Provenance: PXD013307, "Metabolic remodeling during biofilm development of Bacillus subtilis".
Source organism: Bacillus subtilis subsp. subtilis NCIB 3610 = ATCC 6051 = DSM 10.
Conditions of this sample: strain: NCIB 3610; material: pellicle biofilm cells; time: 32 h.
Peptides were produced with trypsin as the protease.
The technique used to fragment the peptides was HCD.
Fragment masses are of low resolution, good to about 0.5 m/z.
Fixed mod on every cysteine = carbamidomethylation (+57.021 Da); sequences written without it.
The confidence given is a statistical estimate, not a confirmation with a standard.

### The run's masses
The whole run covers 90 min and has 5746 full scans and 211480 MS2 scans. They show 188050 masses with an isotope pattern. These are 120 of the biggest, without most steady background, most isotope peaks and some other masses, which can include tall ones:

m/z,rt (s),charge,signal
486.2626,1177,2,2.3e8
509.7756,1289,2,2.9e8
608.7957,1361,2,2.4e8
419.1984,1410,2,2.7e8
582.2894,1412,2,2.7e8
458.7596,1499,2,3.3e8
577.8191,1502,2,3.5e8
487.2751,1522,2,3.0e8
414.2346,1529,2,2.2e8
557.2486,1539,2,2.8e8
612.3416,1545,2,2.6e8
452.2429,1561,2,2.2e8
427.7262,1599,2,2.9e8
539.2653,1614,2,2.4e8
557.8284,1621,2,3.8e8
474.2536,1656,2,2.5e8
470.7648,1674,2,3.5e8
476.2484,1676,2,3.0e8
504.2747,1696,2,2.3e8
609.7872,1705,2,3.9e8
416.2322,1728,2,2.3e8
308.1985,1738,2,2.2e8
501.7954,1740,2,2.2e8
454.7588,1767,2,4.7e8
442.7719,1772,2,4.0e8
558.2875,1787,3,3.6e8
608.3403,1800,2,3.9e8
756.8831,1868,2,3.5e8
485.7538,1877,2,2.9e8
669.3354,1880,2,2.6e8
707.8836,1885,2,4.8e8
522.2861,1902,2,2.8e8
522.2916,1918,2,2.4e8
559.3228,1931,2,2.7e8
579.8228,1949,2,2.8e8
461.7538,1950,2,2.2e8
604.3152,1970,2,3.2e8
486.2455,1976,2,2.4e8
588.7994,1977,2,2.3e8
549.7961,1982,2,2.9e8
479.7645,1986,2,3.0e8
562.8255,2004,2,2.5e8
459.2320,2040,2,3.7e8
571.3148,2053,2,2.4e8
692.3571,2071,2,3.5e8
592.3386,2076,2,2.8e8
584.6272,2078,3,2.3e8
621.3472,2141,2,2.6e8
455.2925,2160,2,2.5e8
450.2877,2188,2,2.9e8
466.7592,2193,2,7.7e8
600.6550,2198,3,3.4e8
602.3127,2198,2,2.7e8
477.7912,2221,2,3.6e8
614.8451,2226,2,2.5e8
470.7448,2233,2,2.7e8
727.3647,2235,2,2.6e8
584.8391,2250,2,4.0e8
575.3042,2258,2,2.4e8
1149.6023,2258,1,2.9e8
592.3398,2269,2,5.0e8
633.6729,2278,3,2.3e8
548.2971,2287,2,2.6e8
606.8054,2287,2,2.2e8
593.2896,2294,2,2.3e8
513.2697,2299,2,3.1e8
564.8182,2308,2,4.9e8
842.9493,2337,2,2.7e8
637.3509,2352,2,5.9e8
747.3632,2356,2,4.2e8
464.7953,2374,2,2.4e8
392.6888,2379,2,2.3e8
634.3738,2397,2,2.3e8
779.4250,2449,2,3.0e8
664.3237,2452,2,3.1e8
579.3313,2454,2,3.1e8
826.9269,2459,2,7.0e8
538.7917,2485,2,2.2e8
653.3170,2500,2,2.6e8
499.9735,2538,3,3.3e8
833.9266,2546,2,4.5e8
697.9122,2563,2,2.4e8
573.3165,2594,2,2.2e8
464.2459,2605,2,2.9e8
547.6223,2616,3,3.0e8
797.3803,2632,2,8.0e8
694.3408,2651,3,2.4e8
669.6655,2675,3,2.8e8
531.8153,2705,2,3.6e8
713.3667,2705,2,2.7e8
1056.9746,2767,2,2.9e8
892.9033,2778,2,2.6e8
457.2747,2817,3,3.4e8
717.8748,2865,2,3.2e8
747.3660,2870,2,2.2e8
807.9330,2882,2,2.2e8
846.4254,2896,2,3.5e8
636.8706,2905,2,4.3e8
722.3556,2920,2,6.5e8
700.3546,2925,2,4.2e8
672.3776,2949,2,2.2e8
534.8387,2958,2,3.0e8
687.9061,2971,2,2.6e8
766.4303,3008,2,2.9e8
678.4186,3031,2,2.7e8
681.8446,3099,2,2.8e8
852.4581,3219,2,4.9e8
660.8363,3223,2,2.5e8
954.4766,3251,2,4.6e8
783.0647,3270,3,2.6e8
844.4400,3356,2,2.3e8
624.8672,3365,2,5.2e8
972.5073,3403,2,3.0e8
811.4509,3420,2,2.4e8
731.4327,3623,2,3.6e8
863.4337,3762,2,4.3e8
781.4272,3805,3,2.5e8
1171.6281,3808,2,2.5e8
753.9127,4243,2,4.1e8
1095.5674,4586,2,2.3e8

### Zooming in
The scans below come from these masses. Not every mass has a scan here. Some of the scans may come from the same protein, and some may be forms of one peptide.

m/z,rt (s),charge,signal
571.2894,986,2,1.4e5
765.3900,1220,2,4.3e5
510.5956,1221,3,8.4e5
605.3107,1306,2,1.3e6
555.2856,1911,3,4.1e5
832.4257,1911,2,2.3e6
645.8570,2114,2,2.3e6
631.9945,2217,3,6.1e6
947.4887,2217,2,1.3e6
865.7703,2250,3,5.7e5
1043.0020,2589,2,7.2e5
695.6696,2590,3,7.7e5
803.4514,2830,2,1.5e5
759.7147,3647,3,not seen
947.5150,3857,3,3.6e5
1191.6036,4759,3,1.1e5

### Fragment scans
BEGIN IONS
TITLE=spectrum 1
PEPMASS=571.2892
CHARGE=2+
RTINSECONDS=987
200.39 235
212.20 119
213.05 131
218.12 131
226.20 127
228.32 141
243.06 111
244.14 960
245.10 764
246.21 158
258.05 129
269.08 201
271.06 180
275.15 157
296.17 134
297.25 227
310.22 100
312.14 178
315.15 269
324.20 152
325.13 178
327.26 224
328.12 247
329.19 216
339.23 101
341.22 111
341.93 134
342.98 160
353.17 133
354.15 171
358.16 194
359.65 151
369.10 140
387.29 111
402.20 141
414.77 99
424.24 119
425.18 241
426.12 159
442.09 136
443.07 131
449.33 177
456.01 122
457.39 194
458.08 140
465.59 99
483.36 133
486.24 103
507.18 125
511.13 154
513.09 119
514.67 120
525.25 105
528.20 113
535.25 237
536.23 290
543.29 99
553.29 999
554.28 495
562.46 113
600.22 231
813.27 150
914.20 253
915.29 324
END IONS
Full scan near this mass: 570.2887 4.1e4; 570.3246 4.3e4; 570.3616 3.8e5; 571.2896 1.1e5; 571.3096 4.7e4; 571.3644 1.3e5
Ranking:
1) NITNVSNHSR [70%]
Peak annotations: y4 513.09, y5 +S 600.22, y7 +NV 813.27, y8 +T 914.20, y2-H2O 244.14, b3-NH3 312.14, b4-H2O 425.18, b5-NH3 525.25, precursor-H2O²⁺ 562.46

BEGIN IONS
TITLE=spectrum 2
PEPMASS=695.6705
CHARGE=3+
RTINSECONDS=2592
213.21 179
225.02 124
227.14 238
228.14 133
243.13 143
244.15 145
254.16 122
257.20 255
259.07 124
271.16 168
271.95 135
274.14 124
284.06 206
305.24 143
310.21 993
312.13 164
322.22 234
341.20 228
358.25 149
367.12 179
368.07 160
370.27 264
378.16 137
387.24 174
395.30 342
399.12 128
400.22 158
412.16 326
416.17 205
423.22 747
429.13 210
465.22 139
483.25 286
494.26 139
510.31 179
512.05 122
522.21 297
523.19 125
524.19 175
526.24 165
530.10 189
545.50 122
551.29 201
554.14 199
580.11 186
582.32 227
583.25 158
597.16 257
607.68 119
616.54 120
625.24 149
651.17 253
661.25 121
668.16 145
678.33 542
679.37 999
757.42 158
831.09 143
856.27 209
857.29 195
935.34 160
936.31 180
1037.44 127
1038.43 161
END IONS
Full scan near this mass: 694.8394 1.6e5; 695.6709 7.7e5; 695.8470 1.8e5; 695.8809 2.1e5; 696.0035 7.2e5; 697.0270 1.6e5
Ranking:
1) DRLESTATYLGNSFYYGK [90%]
Peak annotations: y3 +YGK 367.12, y4 +Y 530.10, y8 935.34, b7²⁺ 387.24, b9 +TY 1037.44, b12²⁺ +LGN 661.25, b2-H2O 254.16, a2 244.15

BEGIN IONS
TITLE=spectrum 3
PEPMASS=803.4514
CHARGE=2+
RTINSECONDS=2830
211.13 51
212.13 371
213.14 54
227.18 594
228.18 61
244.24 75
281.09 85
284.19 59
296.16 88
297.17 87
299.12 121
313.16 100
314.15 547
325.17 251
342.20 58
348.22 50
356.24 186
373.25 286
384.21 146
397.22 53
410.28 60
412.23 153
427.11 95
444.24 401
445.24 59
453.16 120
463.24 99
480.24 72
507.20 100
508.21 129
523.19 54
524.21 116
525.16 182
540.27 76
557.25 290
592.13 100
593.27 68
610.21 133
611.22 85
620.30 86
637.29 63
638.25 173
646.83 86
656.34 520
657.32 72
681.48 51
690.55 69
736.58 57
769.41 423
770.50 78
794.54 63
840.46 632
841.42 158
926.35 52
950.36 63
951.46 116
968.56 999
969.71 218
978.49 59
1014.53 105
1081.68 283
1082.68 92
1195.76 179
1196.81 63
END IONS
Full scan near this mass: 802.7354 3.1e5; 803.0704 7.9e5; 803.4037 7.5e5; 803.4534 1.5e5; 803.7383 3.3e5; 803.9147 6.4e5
Ranking: unassigned

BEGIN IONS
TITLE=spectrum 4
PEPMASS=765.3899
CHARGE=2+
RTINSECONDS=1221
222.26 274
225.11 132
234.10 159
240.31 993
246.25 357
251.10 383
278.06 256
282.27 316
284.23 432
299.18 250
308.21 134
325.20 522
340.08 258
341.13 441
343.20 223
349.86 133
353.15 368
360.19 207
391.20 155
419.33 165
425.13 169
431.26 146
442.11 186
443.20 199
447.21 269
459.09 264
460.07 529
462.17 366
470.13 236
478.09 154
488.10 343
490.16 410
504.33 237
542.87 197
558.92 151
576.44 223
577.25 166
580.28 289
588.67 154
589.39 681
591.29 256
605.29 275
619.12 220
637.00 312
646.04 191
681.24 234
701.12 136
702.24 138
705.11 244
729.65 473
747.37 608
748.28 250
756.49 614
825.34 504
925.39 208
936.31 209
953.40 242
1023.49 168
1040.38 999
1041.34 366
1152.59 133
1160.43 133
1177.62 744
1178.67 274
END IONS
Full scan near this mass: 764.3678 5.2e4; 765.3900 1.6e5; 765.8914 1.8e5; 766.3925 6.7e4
Ranking:
1) APALHSQGYTGSNVK [99%]
Peak annotations: y2 +VK 246.25, y3 +N 360.19, y4 +S 447.21, y5 +G 504.33, y6 +T 605.29, y8 +GY 825.34, y9 +Q 953.40, y10 +S 1040.38, y11 +H 1177.62, y11²⁺ 589.39, y12²⁺ +L 646.04, y13²⁺ +A 681.24, b3 +APA 240.31, b4 +L 353.15, b5 +H 490.16, b9 925.39, y3-NH3 343.20, y9-NH3 936.31, y10-NH3 1023.49, y11-NH3 1160.43, b12-H2O 1152.59, a4 325.20, precursor-H2O²⁺ 756.49, y10 M+1 1041.34, y11 M+1 1178.67

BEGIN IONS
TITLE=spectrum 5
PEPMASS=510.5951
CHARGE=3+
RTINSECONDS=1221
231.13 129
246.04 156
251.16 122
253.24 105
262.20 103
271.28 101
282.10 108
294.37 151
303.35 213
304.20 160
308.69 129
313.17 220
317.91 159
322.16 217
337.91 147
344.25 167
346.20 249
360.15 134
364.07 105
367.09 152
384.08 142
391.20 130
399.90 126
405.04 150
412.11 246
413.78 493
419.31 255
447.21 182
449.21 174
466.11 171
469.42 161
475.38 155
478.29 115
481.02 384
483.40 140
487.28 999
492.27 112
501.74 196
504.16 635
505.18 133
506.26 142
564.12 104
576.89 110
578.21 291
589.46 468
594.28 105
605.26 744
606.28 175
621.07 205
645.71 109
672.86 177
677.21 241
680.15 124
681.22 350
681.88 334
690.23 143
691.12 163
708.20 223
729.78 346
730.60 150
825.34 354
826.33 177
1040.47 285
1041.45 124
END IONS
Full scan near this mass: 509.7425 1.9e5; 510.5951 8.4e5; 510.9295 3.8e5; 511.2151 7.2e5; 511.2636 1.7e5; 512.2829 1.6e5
The same neutral mass as scan 4, at another charge and at about the same time. Recurring here: scan 4's y4, y5, y6, y8, y10, y11²⁺, y12²⁺ and y13²⁺.
Ranking:
1) APALHSQGYTGSNVK [99%]
Peak annotations: y2 +VK 246.04, y3 +N 360.15, y4 +S 447.21, y5 +G 504.16, y6 +T 605.26, y8 +GY 825.34, y10 +SQ 1040.47, y11²⁺ +H 589.46, y12²⁺ +L 645.71, y13²⁺ +A 681.22, y14²⁺ +P 729.78, b7-H2O²⁺ 344.25, b12-H2O²⁺ 576.89, y14³⁺ or y5-NH3 487.28, y5 M+1 505.18, y6 M+1 606.28, y8 M+1 826.33, y10 M+1 1041.45

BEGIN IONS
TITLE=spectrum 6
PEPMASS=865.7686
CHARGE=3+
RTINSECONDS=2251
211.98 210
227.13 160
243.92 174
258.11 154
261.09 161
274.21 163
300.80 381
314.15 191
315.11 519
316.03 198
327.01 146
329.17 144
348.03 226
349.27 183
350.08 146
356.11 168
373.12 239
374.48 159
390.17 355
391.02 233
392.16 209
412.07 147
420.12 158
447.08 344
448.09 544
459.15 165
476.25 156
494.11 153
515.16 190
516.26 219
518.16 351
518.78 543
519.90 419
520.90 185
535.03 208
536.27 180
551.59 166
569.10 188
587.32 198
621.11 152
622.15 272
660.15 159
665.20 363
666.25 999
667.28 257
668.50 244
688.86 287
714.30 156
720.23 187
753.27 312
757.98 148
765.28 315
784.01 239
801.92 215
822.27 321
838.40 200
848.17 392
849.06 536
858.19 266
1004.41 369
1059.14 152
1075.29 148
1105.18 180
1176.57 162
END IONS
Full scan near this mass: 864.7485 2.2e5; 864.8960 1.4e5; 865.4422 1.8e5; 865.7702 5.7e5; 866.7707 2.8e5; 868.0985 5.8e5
Ranking:
1) AVSSGIVVAAAAGNEGSSGSTSTVGYPAK [90%]
Peak annotations: y3 +PAK 315.11, y5 +GY 535.03, y8 +STV 822.27, y15²⁺ 714.30, b3 +AVS 258.11, b6 +SGI 515.16, b18²⁺ 765.28, b4-H2O 327.01

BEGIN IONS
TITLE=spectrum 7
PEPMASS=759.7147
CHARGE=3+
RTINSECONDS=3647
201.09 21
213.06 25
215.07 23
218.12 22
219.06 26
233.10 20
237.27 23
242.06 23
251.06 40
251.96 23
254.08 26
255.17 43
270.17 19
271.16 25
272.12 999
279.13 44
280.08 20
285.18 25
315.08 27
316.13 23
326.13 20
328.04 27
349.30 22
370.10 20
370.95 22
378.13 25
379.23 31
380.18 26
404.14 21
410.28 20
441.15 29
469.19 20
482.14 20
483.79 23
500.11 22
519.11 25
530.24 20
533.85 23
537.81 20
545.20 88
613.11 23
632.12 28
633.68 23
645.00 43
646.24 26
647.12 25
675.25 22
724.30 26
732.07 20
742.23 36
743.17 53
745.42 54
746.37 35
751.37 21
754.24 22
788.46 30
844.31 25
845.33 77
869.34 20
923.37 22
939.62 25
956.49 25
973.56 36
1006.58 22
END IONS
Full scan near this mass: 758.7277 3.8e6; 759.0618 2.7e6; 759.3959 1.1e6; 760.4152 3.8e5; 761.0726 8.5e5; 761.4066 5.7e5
Ranking:
1) AISNNMDVINMSLGGPSGSTALK [55%]
Peak annotations: y12²⁺ 537.81, b3 +AIS 272.12, b5 +NN 500.11, b8 +MDV 845.33

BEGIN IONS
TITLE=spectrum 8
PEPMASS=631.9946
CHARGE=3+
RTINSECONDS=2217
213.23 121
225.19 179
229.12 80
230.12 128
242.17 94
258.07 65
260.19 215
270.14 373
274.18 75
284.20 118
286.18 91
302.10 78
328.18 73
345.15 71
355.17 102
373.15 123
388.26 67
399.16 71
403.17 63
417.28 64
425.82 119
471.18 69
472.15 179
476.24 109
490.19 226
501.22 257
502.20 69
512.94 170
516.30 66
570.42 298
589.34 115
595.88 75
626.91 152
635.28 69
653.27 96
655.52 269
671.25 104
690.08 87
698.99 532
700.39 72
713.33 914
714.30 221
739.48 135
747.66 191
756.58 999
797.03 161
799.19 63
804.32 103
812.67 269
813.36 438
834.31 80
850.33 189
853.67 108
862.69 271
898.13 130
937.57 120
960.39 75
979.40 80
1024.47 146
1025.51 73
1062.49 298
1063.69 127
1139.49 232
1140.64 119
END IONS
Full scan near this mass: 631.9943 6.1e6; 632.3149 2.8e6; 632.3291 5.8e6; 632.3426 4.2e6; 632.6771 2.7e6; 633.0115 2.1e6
Ranking:
1) VAVIDSGIDSSHPDLNVR [99%]
Peak annotations: y2 +VR 274.18, y3 +N 388.26, y4 +L 501.22, y6 +PD 713.33, y7 +H 850.33, y7²⁺ 425.82, y8 +S 937.57, y9 +S 1024.47, y9²⁺ 512.94, y10 +D 1139.49, y10²⁺ 570.42, y11²⁺ +I 626.91, y12²⁺ +G 655.52, y13²⁺ +S 698.99, y14²⁺ +D 756.58, y15²⁺ +I 813.36, y16²⁺ +V 862.69, y17²⁺ +A 898.13, b3 +VAV 270.14, a3 242.17, a4 355.17, y4 M+1 502.20, y6 M+1 714.30, y9 M+1 1025.51, y10 M+1 1140.64

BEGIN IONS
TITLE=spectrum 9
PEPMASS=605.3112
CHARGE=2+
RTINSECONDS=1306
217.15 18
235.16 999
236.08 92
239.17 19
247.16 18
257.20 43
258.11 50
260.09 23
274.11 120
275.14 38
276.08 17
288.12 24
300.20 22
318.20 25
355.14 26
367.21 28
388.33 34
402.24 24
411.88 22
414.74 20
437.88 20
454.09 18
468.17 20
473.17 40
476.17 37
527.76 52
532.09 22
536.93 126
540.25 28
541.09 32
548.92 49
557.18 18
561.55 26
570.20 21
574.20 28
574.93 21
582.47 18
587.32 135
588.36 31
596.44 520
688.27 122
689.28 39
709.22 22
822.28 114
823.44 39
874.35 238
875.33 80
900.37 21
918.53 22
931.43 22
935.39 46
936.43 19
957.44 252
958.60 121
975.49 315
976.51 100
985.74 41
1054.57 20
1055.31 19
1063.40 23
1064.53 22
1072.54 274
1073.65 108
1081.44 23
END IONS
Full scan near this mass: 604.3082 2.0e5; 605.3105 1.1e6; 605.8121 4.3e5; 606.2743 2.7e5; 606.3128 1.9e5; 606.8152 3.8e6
Ranking:
1) HPTWTNAQVR [99%]
Peak annotations: y2 +VR 274.11, y3 +Q 402.24, y4 +A 473.17, y5 +N 587.32, y6 +T 688.27, y7 +W 874.35, y8 +T 975.49, y9 +P 1072.54, y9²⁺ 536.93, b2 +HP 235.16, y2-NH3 257.20, y5-NH3 570.20, y8-H2O 957.44, b3-H2O 318.20, precursor-H2O²⁺ 596.44, y5 M+1 588.36, y6 M+1 689.28, y7 M+1 875.33, y8-H2O M+1 958.60, y8 M+1 976.51, y9 M+1 1073.65

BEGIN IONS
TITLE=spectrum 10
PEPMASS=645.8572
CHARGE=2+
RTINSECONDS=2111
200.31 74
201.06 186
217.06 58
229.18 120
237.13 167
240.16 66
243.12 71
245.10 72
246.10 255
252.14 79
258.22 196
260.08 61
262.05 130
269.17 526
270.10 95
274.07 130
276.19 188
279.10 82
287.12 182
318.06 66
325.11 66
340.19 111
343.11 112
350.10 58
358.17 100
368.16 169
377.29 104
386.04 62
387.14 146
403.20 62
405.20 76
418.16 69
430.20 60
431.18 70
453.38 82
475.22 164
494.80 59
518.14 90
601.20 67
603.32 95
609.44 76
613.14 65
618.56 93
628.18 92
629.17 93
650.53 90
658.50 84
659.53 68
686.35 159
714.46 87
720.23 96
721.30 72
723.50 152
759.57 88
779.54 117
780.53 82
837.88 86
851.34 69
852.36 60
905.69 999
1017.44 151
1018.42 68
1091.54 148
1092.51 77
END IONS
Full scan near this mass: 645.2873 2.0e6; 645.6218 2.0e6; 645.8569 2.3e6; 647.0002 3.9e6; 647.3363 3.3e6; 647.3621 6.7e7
Ranking:
1) AQSVPYGISQIK [99%]
Peak annotations: y2 +IK 260.08, y4 +SQ 475.22, y8 905.69, y8²⁺ 453.38, y10 +SV 1091.54, b2 +AQ 200.31, b3 +S 287.12, b4 +V 386.04, y2-NH3 243.12, b3-H2O 269.17, b4-H2O 368.16, b6-H2O 628.18, b6-NH3 629.17, b7-NH3 686.35, a4 358.17, y10 M+1 1092.51

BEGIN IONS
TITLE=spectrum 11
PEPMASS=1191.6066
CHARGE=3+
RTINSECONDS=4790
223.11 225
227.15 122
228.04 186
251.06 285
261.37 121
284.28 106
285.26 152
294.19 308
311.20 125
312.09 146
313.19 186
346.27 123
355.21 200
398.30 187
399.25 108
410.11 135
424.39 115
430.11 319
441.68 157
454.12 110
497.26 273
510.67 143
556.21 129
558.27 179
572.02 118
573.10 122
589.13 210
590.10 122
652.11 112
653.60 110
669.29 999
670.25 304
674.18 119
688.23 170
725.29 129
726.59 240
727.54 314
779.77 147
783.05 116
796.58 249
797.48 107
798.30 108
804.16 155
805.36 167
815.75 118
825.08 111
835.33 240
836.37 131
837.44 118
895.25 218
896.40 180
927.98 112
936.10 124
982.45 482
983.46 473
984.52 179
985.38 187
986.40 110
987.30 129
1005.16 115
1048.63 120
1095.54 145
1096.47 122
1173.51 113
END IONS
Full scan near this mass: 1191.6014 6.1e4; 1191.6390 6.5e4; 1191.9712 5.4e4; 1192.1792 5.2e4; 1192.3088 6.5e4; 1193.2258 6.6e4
Ranking: unassigned

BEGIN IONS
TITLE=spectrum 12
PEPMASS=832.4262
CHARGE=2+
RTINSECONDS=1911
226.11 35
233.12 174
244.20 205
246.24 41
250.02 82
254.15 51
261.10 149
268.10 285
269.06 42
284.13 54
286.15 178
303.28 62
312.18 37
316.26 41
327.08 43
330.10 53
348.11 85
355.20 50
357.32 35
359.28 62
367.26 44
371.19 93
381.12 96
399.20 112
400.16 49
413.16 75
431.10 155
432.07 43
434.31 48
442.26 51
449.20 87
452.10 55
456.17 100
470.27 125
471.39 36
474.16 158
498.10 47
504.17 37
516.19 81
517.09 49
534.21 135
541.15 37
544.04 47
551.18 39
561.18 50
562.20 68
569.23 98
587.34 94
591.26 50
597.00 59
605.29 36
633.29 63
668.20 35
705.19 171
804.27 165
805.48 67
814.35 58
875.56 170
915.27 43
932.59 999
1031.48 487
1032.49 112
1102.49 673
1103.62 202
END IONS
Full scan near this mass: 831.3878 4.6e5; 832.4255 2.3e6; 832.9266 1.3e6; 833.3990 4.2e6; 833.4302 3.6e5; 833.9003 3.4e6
Ranking:
1) YPSTIAVGAVNSSNQR [99%]
Peak annotations: y2 +QR 303.28, y4 +SN 504.17, y5 +S 591.26, y6 +N 705.19, y7 +V 804.27, y8 +A 875.56, y9 +G 932.59, y10 +V 1031.48, y10²⁺ 516.19, y11 +A 1102.49, b2 +YP 261.10, b3 +S 348.11, b4 +T 449.20, b5 +I 562.20, b6 +A 633.29, y2-NH3 286.15, y3-H2O 399.20, b3-H2O 330.10, b4-H2O 431.10, a2 233.12, a5 534.21, a6 605.29, b4-H2O M+1 432.07, y10 M+1 1032.49, y11 M+1 1103.62

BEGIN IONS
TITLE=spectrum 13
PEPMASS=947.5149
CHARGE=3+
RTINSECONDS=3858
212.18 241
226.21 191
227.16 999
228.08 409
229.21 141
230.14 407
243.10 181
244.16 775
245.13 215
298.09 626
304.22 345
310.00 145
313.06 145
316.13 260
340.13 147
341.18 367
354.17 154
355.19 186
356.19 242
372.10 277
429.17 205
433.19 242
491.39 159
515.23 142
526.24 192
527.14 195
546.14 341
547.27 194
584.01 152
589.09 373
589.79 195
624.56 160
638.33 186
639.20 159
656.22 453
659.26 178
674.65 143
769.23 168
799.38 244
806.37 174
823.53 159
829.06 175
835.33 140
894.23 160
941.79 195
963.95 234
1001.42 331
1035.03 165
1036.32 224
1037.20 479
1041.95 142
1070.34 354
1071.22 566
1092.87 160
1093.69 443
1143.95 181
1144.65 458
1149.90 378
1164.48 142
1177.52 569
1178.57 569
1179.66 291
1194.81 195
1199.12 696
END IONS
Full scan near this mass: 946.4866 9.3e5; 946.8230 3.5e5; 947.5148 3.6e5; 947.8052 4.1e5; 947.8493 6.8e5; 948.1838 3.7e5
Ranking:
1) TTLLNLLATIDKPTQGEMMINGIQPK [99%]
Peak annotations: y2 +PK 244.16, y3 +Q 372.10, y4²⁺ +I 243.10, y6 +NG 656.22, y18²⁺ 1001.42, b3 +TTL 316.13, b4 +L 429.17, b22²⁺ 1178.57, y3-H2O 354.17, b3-H2O 298.09, b5-NH3 526.24, a5 515.23, b6-H2O or y6-H2O 638.33, y19²⁺ or b19²⁺ 1036.32, y20²⁺ or b20²⁺ 1092.87, b21²⁺ or y21²⁺ 1149.90

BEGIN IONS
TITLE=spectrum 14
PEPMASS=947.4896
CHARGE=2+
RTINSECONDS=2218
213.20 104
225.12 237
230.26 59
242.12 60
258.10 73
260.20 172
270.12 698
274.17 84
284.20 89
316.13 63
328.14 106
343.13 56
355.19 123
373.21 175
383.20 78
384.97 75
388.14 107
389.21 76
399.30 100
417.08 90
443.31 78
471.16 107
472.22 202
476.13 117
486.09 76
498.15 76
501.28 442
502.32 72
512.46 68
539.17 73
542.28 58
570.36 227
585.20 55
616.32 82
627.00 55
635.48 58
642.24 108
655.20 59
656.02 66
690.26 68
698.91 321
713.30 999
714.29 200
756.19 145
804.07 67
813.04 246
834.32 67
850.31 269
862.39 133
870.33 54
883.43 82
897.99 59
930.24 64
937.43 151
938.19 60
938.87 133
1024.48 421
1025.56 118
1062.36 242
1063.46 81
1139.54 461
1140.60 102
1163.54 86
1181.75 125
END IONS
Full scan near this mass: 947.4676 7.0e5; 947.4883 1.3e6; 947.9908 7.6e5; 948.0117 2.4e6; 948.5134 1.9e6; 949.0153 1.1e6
The same neutral mass as scan 8, at another charge and at about the same time. Recurring here: scan 8's y10, y10²⁺, y11²⁺, y12²⁺, y13²⁺, y15²⁺, y16²⁺ and y17²⁺.
Ranking:
1) VAVIDSGIDSSHPDLNVR [99%]
Peak annotations: y2 +VR 274.17, y3 +N 388.14, y4 +L 501.28, y5 +D 616.32, y6 +P 713.30, y7 +H 850.31, y8 +S 937.43, y9 +S 1024.48, y10 +D 1139.54, y10²⁺ 570.36, y11²⁺ +I 627.00, y12²⁺ +G 655.20, y13²⁺ +S 698.91, y15²⁺ +ID 813.04, y16²⁺ +V 862.39, y17²⁺ +A 897.99, b3 +VAV 270.12, b4 +I 383.20, b5 +D 498.15, b6 +S 585.20, b7 +G 642.24, b9 +ID 870.33, b12-H2O 1163.54, a3 242.12, a4 355.19, y4 M+1 502.32, y6 M+1 714.29, y9 M+1 1025.56, y10 M+1 1140.60

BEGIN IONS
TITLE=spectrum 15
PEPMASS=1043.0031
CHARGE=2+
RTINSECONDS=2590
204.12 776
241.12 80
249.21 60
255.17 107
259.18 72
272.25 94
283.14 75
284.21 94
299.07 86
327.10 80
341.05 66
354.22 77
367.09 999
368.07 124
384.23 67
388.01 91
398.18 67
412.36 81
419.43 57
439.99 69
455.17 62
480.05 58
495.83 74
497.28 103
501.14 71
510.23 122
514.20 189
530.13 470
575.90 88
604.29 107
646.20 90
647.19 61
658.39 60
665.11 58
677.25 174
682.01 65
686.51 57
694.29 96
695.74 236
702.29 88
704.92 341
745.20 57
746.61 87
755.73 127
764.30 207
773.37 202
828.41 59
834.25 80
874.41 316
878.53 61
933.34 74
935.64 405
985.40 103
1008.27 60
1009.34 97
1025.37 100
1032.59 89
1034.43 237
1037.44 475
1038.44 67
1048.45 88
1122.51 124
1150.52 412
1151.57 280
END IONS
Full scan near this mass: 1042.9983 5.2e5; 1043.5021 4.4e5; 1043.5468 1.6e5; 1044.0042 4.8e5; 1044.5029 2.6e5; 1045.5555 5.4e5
The same neutral mass as scan 2, in a different charge state and at about the same time. Shared peaks include that scan's b9, y3 and y4.
Ranking:
1) DRLESTATYLGNSFYYGK [99%]
Peak annotations: y2 +GK 204.12, y3 +Y 367.09, y4 +Y 530.13, y5 +F 677.25, y6 +S 764.30, y7 +N 878.53, y9 +LG 1048.45, y17²⁺ 985.40, b4 514.20, b6 +ST 702.29, b7 +A 773.37, b8 +T 874.41, b9 +Y 1037.44, b10 +L 1150.52, b10²⁺ 575.90, b11²⁺ +G 604.29, b13²⁺ +NS 704.92, b2-NH3 255.17, b4-NH3 497.28, a10 1122.51, b9 M+1 1038.44, b10 M+1 1151.57

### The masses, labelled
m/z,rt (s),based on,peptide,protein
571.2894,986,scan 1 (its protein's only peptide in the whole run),NITNVSNHSR (uncertain),"ykuT, if the peptide is right (rests on one peptide)"
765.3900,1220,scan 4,APALHSQGYTGSNVK,aprE
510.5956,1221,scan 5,APALHSQGYTGSNVK,aprE
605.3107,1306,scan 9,HPTWTNAQVR,aprE
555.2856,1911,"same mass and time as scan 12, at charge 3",YPSTIAVGAVNSSNQR,aprE
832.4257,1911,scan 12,YPSTIAVGAVNSSNQR,aprE
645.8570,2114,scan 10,AQSVPYGISQIK,aprE
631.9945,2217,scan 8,VAVIDSGIDSSHPDLNVR,aprE
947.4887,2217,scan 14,VAVIDSGIDSSHPDLNVR,aprE
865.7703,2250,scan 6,AVSSGIVVAAAAGNEGSSGSTSTVGYPAK,aprE
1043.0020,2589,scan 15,DRLESTATYLGNSFYYGK,aprE
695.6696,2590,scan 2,DRLESTATYLGNSFYYGK,aprE
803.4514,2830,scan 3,unlabelled,-
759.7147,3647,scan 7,AISNNMDVINMSLGGPSGSTALK (uncertain),"a variant or close relative of aprE, if the peptide is right"
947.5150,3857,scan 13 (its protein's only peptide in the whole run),TTLLNLLATIDKPTQGEMMINGIQPK,yvcR (rests on one peptide)
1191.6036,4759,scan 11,unlabelled,-

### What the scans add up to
- Scans 2, 4, 5, 6, 8, 9, 10, 12, 14 and 15: 7 peptides of Subtilisin E (aprE, P04189). These scans cover residues 107-151, 248-292 and 344-371 of its 381 residues. Scan 7 may belong here too.